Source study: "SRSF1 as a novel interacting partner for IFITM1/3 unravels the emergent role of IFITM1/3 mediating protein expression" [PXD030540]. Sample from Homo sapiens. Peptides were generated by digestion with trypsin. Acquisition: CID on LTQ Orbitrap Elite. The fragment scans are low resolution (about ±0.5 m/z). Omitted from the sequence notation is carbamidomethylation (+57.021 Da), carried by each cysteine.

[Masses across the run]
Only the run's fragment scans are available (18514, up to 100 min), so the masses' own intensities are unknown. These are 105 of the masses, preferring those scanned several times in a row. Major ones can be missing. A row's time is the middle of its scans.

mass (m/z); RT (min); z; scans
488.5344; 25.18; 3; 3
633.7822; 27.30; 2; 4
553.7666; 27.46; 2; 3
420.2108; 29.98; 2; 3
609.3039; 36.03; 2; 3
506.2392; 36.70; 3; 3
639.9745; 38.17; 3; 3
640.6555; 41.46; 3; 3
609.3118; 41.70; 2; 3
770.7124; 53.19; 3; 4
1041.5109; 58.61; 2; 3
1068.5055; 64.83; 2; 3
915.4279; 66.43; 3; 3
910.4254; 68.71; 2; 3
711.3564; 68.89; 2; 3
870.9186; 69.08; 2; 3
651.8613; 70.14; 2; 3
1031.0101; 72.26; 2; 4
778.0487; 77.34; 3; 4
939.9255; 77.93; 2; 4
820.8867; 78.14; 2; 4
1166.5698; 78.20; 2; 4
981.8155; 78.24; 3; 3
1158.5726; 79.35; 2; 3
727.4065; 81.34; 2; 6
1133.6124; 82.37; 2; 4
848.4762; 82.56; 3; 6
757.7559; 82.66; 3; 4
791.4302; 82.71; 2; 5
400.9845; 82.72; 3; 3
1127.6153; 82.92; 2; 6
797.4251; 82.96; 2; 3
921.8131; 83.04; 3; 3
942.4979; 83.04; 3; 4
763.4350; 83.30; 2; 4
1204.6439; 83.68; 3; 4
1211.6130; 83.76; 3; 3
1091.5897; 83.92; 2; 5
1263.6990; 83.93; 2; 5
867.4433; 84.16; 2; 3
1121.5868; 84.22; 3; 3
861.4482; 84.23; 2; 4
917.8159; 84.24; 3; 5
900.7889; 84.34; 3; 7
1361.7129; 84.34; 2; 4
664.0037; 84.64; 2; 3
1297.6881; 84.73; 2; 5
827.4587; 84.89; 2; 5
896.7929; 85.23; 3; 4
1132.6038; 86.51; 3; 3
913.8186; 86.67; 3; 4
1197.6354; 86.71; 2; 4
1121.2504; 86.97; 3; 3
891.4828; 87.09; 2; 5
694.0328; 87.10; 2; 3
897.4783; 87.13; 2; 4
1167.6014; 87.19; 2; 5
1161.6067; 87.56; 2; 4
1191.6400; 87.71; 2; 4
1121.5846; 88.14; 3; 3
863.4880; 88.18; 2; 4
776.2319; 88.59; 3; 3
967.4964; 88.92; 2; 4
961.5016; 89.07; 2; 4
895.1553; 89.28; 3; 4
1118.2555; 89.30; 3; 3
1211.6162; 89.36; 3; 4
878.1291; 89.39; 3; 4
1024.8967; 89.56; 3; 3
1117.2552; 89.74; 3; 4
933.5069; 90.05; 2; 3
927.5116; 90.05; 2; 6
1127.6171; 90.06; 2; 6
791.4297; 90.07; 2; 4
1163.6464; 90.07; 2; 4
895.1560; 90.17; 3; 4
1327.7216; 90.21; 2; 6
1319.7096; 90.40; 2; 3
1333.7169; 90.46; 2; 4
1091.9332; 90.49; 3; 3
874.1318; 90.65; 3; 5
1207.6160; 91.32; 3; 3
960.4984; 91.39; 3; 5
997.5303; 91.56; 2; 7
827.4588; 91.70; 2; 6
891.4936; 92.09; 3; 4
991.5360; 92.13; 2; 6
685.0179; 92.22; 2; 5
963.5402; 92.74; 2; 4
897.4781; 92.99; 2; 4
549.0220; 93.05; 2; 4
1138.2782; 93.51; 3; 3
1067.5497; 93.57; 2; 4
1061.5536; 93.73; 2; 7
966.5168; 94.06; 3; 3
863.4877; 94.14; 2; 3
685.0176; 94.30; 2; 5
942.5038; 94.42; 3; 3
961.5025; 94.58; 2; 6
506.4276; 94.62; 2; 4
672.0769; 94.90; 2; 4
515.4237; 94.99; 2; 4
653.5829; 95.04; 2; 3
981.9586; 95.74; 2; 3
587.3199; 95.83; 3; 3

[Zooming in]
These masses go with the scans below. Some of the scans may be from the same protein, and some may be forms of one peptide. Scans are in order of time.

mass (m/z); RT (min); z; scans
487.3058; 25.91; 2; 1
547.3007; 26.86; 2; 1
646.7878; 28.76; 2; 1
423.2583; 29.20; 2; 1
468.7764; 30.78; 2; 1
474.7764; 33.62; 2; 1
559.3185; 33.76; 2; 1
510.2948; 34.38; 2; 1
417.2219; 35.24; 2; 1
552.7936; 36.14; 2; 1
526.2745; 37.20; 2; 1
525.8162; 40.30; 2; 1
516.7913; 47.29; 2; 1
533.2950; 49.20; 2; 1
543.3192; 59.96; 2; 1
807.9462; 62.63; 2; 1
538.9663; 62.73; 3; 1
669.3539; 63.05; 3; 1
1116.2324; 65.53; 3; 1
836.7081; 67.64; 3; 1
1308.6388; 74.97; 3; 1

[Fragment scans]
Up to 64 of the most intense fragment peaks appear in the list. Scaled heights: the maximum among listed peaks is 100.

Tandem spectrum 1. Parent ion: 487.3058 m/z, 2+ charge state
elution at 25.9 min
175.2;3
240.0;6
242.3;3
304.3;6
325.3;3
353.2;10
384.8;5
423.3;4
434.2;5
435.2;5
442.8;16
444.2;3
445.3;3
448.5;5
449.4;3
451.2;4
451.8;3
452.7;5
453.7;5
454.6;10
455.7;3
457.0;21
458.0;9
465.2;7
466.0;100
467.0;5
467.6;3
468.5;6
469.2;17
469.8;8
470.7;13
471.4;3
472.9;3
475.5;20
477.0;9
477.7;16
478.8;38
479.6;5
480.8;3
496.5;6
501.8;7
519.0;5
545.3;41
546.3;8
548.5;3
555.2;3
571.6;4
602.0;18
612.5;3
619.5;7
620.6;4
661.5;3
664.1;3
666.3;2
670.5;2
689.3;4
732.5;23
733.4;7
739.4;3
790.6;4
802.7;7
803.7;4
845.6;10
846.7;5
Peptide: KIIAEKTK(+43.01) - very low, 25%; or KIIAEK(+43.01)TK - very low, 10%
Explained peaks, assuming the first: 478.8 is precursor-H2O^2, 732.5 is y6, 845.6 is y7, 733.4 is y6 13C, 619.5 is y5, 846.7 is y7 13C, 548.5 is y4, 242.3 is b2

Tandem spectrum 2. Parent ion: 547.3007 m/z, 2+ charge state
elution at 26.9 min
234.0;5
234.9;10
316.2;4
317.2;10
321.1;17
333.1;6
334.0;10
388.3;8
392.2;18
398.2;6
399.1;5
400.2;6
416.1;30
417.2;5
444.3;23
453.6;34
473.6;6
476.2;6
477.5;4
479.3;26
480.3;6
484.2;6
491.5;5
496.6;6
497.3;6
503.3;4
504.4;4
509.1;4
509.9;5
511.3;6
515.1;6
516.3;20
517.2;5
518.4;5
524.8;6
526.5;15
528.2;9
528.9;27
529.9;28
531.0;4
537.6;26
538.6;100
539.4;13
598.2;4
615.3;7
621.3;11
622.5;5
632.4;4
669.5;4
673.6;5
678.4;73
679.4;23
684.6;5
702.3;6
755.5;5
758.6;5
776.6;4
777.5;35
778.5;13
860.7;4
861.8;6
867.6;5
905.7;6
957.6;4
Peptide: TSQVGAASAPAK(+6.02) - very high, 99%
Explained peaks: 538.6 is precursor-H2O^2, 678.4 is y8, 777.5 is y9, 453.6 is y10^2, 416.1 is b4, 479.3 is y5, 444.3 is y10-H2O^2, 679.4 is y8 13C, 392.2 is y4, 321.1 is y3, 778.5 is y9 13C, 621.3 is y7, 317.2 is b3, 615.3 is b7, 702.3 is b8, 480.3 is y5 13C, 398.2 is b4-H2O, 417.2 is b4 13C, 622.5 is y7 13C, 598.2 is b7-NH3

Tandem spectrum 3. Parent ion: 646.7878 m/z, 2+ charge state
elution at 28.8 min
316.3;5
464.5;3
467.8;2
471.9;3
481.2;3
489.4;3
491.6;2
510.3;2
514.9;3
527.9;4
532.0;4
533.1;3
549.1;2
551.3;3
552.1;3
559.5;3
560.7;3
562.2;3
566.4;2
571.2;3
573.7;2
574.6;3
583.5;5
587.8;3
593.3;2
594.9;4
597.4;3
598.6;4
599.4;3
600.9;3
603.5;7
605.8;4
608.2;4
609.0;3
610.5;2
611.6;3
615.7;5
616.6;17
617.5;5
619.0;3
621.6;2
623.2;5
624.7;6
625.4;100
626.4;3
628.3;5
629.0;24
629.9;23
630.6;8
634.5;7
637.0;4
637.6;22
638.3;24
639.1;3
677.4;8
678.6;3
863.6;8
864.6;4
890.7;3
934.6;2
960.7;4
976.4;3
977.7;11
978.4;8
Peptide: not identified

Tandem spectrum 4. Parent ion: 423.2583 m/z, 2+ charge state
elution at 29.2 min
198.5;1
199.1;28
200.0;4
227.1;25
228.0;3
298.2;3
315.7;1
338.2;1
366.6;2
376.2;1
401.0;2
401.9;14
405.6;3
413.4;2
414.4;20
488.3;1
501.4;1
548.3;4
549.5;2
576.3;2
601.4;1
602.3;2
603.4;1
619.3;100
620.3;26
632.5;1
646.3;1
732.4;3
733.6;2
Peptide: IIAEK(+43.01)TK - moderate, 75%; or IIAEKTK(+43.01) - very low, 5%
Explained peaks, assuming the first: 619.3 is y5, 199.1 is a2, 620.3 is y5 13C, 227.1 is b2, 414.4 is precursor-H2O^2, 548.3 is y4, 732.4 is y6, 298.2 is b3, 602.3 is y5-NH3, 733.6 is y6 13C, 549.5 is y4 13C

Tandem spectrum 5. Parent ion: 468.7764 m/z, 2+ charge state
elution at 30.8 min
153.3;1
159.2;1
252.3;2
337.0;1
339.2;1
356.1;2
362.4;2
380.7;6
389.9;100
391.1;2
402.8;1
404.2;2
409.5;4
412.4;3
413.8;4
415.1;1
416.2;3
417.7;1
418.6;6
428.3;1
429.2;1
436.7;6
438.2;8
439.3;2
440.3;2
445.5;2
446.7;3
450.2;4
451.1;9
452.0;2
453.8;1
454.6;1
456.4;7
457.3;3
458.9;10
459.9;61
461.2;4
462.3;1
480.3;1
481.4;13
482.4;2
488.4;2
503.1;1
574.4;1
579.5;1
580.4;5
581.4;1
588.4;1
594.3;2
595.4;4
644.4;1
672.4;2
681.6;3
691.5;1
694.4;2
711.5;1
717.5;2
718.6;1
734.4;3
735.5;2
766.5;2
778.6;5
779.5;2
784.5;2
Peptide: TGPTVTQVK(+6.02) - very high, 99%
Explained peaks: 389.9 is y7^2, 459.9 is precursor-H2O^2, 481.4 is y4, 438.2 is b5-H2O, 456.4 is b5, 778.6 is y7, 580.4 is y5, 681.6 is y6, 779.5 is y7 13C, 784.5 is b8, 439.3 is b5-H2O 13C, 482.4 is y4 13C, 581.4 is y5 13C

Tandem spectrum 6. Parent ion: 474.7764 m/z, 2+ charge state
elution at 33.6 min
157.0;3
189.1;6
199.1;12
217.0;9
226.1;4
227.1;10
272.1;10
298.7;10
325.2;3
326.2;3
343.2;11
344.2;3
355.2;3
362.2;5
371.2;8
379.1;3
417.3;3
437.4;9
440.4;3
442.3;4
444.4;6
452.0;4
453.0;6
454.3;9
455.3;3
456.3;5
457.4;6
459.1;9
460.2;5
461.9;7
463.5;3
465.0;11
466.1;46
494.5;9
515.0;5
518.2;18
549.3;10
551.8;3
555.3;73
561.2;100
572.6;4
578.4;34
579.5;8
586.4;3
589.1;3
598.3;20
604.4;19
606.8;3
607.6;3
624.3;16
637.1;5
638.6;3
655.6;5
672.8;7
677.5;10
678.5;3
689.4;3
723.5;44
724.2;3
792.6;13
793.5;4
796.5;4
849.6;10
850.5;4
Peptide: VGDVTPQVK(+6.02) - very high, 99%
Explained peaks: 466.1 is precursor-H2O^2, 578.4 is y5, 792.6 is y7, 272.1 is b3, 677.5 is y6, 849.6 is y8, 454.3 is b5-H2O, 579.5 is y5 13C, 371.2 is b4, 796.5 is b8, 793.5 is y7 13C, 850.5 is y8 13C, 678.5 is y6 13C, 455.3 is b5-H2O 13C

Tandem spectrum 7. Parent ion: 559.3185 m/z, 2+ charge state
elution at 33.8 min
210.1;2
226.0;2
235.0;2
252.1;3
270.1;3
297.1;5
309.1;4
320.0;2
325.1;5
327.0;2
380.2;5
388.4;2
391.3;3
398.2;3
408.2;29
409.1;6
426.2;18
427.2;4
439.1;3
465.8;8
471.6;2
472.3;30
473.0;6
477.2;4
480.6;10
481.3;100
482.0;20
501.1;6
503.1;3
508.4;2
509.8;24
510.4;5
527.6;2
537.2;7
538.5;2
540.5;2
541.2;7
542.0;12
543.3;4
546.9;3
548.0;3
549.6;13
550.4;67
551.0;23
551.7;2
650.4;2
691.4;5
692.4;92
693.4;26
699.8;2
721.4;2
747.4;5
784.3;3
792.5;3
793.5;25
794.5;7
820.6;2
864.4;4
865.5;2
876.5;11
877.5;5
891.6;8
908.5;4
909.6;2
Peptide: VGPATPSAQVGK(+6.02) - very high, 98%
Explained peaks: 481.3 is y10^2, 692.4 is y7, 550.4 is precursor-H2O^2, 472.3 is y10-H2O^2, 408.2 is b5-H2O, 693.4 is y7 13C, 793.5 is y8, 509.8 is y11^2, 426.2 is b5, 794.5 is y8 13C, 409.1 is b5-H2O 13C, 297.1 is a4, 325.1 is b4, 908.5 is b10, 427.2 is b5 13C, 309.1 is y3, 864.4 is y9, 398.2 is a5, 792.5 is b9-NH3, 865.5 is y9 13C, 210.1 is y2, 909.6 is b10 13C, 508.4 is y5

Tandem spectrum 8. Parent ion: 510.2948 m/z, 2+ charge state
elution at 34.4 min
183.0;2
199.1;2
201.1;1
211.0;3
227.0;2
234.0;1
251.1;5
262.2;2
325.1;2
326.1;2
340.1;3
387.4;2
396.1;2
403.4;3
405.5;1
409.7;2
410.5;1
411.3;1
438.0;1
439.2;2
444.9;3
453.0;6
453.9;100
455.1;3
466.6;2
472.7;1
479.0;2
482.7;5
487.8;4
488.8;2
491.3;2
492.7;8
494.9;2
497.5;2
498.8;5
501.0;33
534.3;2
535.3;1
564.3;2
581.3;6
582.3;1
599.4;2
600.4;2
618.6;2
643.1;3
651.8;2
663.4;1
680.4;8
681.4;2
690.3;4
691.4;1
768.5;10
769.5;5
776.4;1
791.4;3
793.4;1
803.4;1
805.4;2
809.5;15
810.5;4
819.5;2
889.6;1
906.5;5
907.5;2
Peptide: LPEVQQATK(+6.02) - very high, 99%
Explained peaks: 453.9 is y8^2, 501.0 is precursor-H2O^2, 809.5 is y7, 680.4 is y6, 581.3 is y5, 906.5 is y8, 810.5 is y7 13C, 340.1 is b3, 791.4 is y7-H2O, 325.1 is y3, 681.4 is y6 13C, 439.2 is b4, 907.5 is y8 13C, 582.3 is y5 13C

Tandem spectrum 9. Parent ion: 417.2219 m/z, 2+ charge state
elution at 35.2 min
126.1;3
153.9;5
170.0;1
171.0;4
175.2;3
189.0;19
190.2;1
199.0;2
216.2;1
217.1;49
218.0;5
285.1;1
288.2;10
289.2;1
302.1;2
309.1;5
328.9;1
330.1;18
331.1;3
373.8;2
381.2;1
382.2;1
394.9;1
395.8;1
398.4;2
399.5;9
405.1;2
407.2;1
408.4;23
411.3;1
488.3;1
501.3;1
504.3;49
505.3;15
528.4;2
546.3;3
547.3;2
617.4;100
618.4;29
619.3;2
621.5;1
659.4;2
Peptide: SEDK(+43.01)LAK - low, 55%; or SEISELR - very low, 15%; or SEDKLAK(+43.01) - very low, 5%
Explained peaks, assuming the first: 617.4 is y5, 217.1 is b2, 618.4 is y5 13C, 408.4 is precursor-H2O^2, 189.0 is a2, 309.1 is y5^2

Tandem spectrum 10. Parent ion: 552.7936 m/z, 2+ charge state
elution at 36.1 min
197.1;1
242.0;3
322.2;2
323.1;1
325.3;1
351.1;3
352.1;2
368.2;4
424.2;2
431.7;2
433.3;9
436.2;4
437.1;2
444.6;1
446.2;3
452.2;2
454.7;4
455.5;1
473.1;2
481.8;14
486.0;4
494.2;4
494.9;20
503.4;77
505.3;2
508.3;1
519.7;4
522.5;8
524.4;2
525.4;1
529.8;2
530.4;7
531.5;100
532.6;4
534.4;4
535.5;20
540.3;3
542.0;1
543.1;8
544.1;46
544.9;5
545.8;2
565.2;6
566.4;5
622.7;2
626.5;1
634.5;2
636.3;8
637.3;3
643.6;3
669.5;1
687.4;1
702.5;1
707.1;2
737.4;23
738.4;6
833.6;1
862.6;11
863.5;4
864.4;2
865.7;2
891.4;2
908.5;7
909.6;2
Peptide: VPK(+43.01)TAENFR - high, 90%
Explained peaks: 503.4 is y8^2, 544.1 is precursor-H2O^2, 737.4 is y6, 636.3 is y5, 908.5 is y7, 738.4 is y6 13C, 565.2 is y4, 368.2 is b3, 454.7 is y7^2, 436.2 is y3, 540.3 is b5, 351.1 is b3-NH3, 637.3 is y5 13C, 909.6 is y7 13C

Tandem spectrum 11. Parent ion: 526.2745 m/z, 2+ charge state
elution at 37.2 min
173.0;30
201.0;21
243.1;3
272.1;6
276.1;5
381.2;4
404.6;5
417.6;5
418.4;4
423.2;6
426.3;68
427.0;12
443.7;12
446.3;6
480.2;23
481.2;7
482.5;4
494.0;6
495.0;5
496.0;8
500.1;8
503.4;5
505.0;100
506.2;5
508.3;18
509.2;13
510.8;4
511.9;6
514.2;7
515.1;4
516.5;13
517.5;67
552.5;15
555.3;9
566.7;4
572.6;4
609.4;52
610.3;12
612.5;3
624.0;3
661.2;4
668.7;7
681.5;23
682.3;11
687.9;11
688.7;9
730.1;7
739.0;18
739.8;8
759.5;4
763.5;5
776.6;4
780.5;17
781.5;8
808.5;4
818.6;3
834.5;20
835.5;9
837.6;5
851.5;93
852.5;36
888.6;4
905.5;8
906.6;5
Peptide: SIAK(+43.01)EGFEK - high, 90%
Explained peaks: 851.5 is y7, 426.3 is y7^2 or b4-NH3, 517.5 is precursor-H2O^2, 609.4 is y5, 852.5 is y7 13C, 173.0 is a2, 480.2 is y4, 201.0 is b2, 834.5 is y7-NH3, 780.5 is y6, 610.3 is y5 13C, 835.5 is y7-NH3 13C, 555.3 is b5-NH3, 905.5 is b8, 781.5 is y6 13C, 481.2 is y4 13C, 423.2 is y3, 906.6 is b8 13C, 763.5 is y6-NH3, 276.1 is y2, 888.6 is b8-NH3, 759.5 is b7-NH3, 776.6 is b7, 612.5 is b6-NH3

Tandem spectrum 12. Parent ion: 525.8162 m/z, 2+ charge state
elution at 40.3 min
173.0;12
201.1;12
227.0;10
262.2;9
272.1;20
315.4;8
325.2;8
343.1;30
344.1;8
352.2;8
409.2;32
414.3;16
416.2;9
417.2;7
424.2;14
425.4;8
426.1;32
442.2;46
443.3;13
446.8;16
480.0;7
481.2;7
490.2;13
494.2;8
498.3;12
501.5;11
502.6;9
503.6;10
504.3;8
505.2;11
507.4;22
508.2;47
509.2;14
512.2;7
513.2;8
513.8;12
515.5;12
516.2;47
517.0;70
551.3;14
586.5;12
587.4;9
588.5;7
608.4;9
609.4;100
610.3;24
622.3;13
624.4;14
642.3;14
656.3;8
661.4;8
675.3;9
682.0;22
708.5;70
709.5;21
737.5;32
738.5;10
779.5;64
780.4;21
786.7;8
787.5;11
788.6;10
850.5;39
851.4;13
Peptide: TGLAVTVGQAK(+6.02) - very high, 99%
Explained peaks: 609.4 is y6, 708.5 is y7, 517.0 is precursor-H2O^2, 779.5 is y8, 508.2 is y5, 442.2 is b5, 409.2 is y4, 343.1 is b4, 610.3 is y6 13C, 780.4 is y8 13C, 709.5 is y7 13C, 272.1 is b3, 446.8 is y9^2, 624.4 is b7-H2O, 424.2 is b5-H2O, 509.2 is y5 13C, 642.3 is b7, 443.3 is b5 13C, 352.2 is y3, 325.2 is b4-H2O

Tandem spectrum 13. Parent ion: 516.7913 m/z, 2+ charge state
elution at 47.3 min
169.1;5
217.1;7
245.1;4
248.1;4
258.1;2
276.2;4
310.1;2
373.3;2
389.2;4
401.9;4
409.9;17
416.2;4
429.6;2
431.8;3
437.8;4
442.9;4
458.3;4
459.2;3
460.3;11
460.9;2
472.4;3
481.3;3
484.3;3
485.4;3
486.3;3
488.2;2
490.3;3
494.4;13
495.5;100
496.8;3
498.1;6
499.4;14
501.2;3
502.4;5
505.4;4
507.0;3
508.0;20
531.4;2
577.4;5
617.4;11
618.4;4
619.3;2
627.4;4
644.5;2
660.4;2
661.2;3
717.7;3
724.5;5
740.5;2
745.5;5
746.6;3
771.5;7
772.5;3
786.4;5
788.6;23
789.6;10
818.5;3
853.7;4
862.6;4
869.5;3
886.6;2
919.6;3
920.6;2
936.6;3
Peptide: LMKEAAELK - high, 95%
Explained peaks: 788.6 is y7, 508.0 is precursor-H2O^2, 460.3 is y4, 789.6 is y7 13C, 217.1 is a2, 771.5 is y7-NH3, 502.4 is b4, 245.1 is b2, 389.2 is y3, 627.4 is b6-NH3, 919.6 is y8, 484.3 is b4-H2O, 772.5 is y7-NH3 13C, 869.5 is b8-NH3, 660.4 is y6, 373.3 is b3, 644.5 is b6, 920.6 is y8 13C, 886.6 is b8, 531.4 is y5

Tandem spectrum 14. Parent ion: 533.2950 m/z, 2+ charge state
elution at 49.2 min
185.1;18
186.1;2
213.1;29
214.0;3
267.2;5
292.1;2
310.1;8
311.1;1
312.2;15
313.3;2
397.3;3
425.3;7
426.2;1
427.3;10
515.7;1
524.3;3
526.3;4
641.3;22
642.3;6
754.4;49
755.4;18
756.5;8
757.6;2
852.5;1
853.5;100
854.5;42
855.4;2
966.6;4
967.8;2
Peptide: VLVLDTDYK - very high, 99%
Explained peaks: 853.5 is y7, 754.4 is y6, 854.5 is y7 13C, 213.1 is b2, 641.3 is y5, 185.1 is a2, 755.4 is y6 13C, 312.2 is b3, 427.3 is y7^2, 310.1 is y2, 642.3 is y5 13C, 966.6 is y8, 526.3 is y4, 524.3 is precursor-H2O^2, 397.3 is a4, 967.8 is y8 13C

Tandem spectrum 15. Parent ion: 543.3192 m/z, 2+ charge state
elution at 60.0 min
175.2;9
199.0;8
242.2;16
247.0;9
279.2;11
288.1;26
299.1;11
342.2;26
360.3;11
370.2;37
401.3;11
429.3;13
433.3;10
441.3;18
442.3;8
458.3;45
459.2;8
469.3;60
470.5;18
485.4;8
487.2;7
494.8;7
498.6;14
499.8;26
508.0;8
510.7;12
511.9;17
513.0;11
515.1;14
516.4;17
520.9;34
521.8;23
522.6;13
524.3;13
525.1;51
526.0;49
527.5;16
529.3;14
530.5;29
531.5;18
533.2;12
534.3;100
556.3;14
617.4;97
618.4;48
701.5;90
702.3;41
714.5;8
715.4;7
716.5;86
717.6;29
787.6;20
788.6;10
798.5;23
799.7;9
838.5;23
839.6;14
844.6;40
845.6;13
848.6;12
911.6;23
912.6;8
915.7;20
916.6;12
Peptide: GLAGAVSELLR - very high, 99%
Explained peaks: 534.3 is precursor-H2O^2, 617.4 is y5, 716.5 is y6, 469.3 is b6, 618.4 is y5 13C, 458.3 is y9^2, 844.6 is y8, 370.2 is b5, 717.6 is y6 13C, 530.5 is y4, 288.1 is y2, 798.5 is b9, 911.6 is b10, 787.6 is y7, 915.7 is y9, 470.5 is b6 13C, 242.2 is b3, 556.3 is b7, 845.6 is y8 13C, 916.6 is y9 13C, 299.1 is b4, 401.3 is y3, 788.6 is y7 13C, 175.2 is y1, 799.7 is b9 13C, 912.6 is b10 13C

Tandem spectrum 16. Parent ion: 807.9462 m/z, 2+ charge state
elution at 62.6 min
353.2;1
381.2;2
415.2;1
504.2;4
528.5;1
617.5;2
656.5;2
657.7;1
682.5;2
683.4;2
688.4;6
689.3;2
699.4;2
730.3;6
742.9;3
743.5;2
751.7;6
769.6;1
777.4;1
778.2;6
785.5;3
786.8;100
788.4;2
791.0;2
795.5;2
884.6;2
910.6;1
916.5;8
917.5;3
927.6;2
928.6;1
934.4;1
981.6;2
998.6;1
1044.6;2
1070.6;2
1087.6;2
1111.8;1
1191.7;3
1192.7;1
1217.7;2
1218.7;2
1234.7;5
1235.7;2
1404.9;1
Peptide: IPAVFK(+43.01)IDALNENK - high, 90%
Explained peaks: 916.5 is y8, 751.7 is y13^2, 688.4 is y6, 1234.7 is y10, 504.2 is y4, 917.5 is y8 13C, 785.5 is y7-H2O, 1235.7 is y10 13C, 927.6 is b8, 1217.7 is y10-NH3, 617.5 is y5, 682.5 is b6-NH3, 1087.6 is y9, 1218.7 is y10-NH3 13C, 689.3 is y6 13C, 998.6 is b9, 928.6 is b8 13C

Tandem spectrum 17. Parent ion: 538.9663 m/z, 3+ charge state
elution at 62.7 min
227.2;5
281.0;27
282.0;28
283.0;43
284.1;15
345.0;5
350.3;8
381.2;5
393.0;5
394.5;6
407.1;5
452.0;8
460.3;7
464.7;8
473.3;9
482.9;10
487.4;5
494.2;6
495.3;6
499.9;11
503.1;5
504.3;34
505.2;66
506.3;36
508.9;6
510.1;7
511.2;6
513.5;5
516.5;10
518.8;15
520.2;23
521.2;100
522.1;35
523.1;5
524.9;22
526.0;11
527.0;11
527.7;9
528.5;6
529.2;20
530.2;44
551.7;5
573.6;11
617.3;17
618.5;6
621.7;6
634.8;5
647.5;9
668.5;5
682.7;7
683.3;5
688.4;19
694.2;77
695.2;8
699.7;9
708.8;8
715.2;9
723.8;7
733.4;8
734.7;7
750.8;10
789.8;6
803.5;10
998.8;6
Same neutral mass as scan 16, in a different charge state and at about the same time. The peaks in common include that scan's y4, y5 and y6.
Peptide: IPAVFK(+43.01)IDALNENK - high, 90%
Explained peaks: 504.3 is y4, 282.0 is b3, 688.4 is y6, 617.3 is y5, 499.9 is b9^2, 803.5 is y7, 464.7 is b8^2, 350.3 is b6^2, 618.5 is y5 13C, 407.1 is b7^2, 381.2 is b4

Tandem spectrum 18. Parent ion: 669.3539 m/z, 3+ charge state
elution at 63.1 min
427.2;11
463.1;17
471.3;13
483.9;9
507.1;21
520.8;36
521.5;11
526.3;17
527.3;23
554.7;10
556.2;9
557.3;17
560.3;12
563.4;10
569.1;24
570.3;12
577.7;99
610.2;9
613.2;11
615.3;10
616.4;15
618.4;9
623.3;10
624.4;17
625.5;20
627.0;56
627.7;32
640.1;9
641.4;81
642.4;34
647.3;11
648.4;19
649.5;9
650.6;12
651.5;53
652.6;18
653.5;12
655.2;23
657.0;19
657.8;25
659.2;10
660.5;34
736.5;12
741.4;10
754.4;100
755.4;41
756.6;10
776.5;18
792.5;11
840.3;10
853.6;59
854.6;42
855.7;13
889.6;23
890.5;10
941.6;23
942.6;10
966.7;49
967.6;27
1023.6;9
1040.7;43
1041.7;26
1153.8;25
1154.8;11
Compared with scan 14, this peptide measures about 940.46 Da heavier. The peaks in common include scan 14's y4, y5, y6, y7 and y8. Shifted by that mass: that scan's b2 to 1153.8 (b10 here).
Peptide: IDALNENK(+43.01)VLVLDTDYK - high, 90%
Explained peaks: 754.4 is y6, 577.7 is b10^2, 641.4 is y5, 853.6 is y7, 627.0 is b11^2, 966.7 is y8, 1040.7 is b9, 755.4 is y6 13C, 520.8 is b9^2, 642.4 is y5 13C, 967.6 is y8 13C, 1041.7 is b9 13C, 1153.8 is b10, 889.6 is y15^2, 941.6 is b8, 527.3 is b5, 526.3 is y4, 624.4 is y5-NH3, 471.3 is b8^2, 736.5 is y6-H2O, 1154.8 is b10 13C, 942.6 is b8 13C, 483.9 is y8^2

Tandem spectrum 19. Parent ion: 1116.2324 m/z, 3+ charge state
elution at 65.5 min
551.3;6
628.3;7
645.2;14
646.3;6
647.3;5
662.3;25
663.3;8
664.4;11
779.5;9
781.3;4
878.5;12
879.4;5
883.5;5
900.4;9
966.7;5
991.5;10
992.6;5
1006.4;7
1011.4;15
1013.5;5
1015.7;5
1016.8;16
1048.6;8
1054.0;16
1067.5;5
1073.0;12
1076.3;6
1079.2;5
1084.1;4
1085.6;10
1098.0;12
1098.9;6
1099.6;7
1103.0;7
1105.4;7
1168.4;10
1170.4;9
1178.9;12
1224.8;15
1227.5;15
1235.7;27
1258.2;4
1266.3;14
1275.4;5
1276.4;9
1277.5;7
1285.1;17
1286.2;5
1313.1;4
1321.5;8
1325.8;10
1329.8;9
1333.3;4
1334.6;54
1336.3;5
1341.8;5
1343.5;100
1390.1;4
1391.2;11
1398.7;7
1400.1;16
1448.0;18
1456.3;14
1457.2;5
Peptide: LTDSMDMVLAK(+4.03)QNAHTM(+15.99)NK(+4.03)HLYTIDWNK(+4.03) - low, 55%
Explained peaks: 1334.6 is b23^2, 662.3 is y5-NH3, 1400.1 is y23^2, 1011.4 is b18^2, 1227.5 is y20^2, 645.2 is b6-H2O, 1391.2 is b24^2 or y23-H2O^2, 1325.8 is y10, 1006.4 is b9, 646.3 is b6-H2O 13C

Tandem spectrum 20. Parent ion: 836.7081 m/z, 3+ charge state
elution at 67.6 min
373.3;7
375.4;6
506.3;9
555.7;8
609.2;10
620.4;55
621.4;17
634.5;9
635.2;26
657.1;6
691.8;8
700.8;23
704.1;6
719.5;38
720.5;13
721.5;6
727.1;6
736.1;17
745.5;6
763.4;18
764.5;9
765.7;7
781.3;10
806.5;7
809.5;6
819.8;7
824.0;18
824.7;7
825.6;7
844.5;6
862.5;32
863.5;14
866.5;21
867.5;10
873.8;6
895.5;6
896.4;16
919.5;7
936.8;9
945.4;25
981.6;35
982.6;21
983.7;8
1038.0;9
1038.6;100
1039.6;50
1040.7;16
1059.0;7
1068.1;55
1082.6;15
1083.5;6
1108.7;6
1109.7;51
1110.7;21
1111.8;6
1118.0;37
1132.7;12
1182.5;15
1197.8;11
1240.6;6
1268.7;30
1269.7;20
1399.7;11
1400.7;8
Peptide: IMQSSSEVGYDAMAGDFVNMVEK - very high, 99%
Explained peaks: 1038.6 is y9, 620.4 is y5, 1109.7 is y10, 1039.6 is y9 13C, 719.5 is y6, 981.6 is y8, 862.5 is b8, 1268.7 is b12, 635.2 is b12^2, 945.4 is b18^2, 700.8 is b13^2, 982.6 is y8 13C, 866.5 is y7, 1110.7 is y10 13C, 1269.7 is b12 13C, 763.4 is b7, 824.0 is y15^2, 621.4 is y5 13C, 736.1 is b14^2, 1082.6 is b10, 863.5 is b8 13C, 720.5 is y6 13C, 1132.7 is y21^2, 1197.8 is b11, 1399.7 is b13, 867.5 is y7 13C, 506.3 is y4, 634.5 is b6, 555.7 is y10^2, 1400.7 is b13 13C, 373.3 is b3, 919.5 is b9, 727.1 is b14-H2O^2, 745.5 is b7-H2O, 1240.6 is y11, 375.4 is y3, 1083.5 is b10 13C, 844.5 is b8-H2O, 873.8 is y16^2, 895.5 is b17^2

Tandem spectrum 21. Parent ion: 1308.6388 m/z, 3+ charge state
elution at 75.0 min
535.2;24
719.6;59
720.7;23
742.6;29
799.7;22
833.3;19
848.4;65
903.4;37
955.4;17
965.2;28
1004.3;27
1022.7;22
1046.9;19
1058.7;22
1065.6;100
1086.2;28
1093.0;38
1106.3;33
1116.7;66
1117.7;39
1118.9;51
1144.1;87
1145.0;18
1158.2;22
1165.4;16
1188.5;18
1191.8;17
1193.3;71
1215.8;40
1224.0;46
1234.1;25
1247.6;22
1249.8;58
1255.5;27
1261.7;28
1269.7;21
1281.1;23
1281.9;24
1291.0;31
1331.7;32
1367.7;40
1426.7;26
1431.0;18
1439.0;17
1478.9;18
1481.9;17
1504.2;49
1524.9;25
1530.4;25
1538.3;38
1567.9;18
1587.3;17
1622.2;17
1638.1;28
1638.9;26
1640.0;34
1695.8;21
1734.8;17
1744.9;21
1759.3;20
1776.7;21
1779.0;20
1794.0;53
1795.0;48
Peptide: ALCGFTEAAAQAAYLVGVSDPN(+0.98)SQAGQQGLVEPTQFAR - low, 55%; or ALCGFTEAAAQAAYLVGVSDPNSQ(+0.98)AGQQGLVEPTQFAR - very low, 20%
Explained peaks, assuming the first: 1144.1 is y22^2, 848.4 is y7, 719.6 is y6, 1794.0 is b18, 1795.0 is b18 13C, 1367.7 is y26^2, 903.4 is b9-H2O, 1331.7 is y25^2, 965.2 is y18^2, 1638.1 is y32^2, 720.7 is y6 13C, 1247.6 is b25^2, 1022.7 is y19^2, 1046.9 is b21^2, 1431.0 is y13, 1191.8 is b12

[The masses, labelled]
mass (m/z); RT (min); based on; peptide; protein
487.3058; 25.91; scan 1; KIIAEKTK(+43.01) (only a guess); LGB of Bos taurus, a contaminant, if the peptide is right
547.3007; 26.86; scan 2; TSQVGAASAPAK(+6.02); TCOF1
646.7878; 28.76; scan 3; unassigned; -
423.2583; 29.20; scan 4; IIAEK(+43.01)TK (site uncertain); LGB of Bos taurus, a contaminant
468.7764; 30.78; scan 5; TGPTVTQVK(+6.02); TCOF1
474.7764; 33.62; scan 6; VGDVTPQVK(+6.02); TCOF1
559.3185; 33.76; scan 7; VGPATPSAQVGK(+6.02); TCOF1
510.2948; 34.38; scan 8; LPEVQQATK(+6.02); TCOF1
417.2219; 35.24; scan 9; SEDK(+43.01)LAK (uncertain); COPS5, if the peptide is right
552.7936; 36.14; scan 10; VPK(+43.01)TAENFR; PPIA (or a close relative)
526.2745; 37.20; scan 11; SIAK(+43.01)EGFEK; HSPD1
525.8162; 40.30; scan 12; TGLAVTVGQAK(+6.02); TCOF1
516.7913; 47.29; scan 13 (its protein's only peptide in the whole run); LMKEAAELK; UBE2J1 (rests on one peptide)
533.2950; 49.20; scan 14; VLVLDTDYK; LGB of Bos taurus, a contaminant
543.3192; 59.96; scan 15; GLAGAVSELLR; TLN1
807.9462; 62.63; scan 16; IPAVFK(+43.01)IDALNENK; LGB of Bos taurus, a contaminant
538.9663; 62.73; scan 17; IPAVFK(+43.01)IDALNENK; LGB of Bos taurus, a contaminant
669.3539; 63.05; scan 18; IDALNENK(+43.01)VLVLDTDYK; LGB of Bos taurus, a contaminant
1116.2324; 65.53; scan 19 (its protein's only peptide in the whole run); LTDSMDMVLAK(+4.03)QNAHTM(+15.99)NK(+4.03)HLYTIDWNK(+4.03) (uncertain); NEB, if the peptide is right (rests on one peptide)
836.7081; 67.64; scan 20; IMQSSSEVGYDAMAGDFVNMVEK; HSPD1
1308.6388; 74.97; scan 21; ALCGFTEAAAQAAYLVGVSDPN(+0.98)SQAGQQGLVEPTQFAR (uncertain); TLN1, if the peptide is right

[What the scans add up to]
- Scans 2, 5, 6, 7, 8 and 12: 6 peptides of Treacle protein (TCOF1, Q13428). These scans cover residues 245-253, 368-379, 529-540, 706-716, 747-755 and 1130-1138 of its 1488 residues.
- Scans 4, 14, 16, 17 and 18: 4 peptides of Beta-lactoglobulin (LGB, P02754, Bos taurus), a common contaminant. These scans cover residues 87-116 of its 178 residues. Scan 1 may belong here too.
- Scans 11 and 20: 2 peptides of 60 kDa heat shock protein, mitochondrial (HSPD1, P10809). These scans cover residues 122-130 and 494-516 of its 573 residues.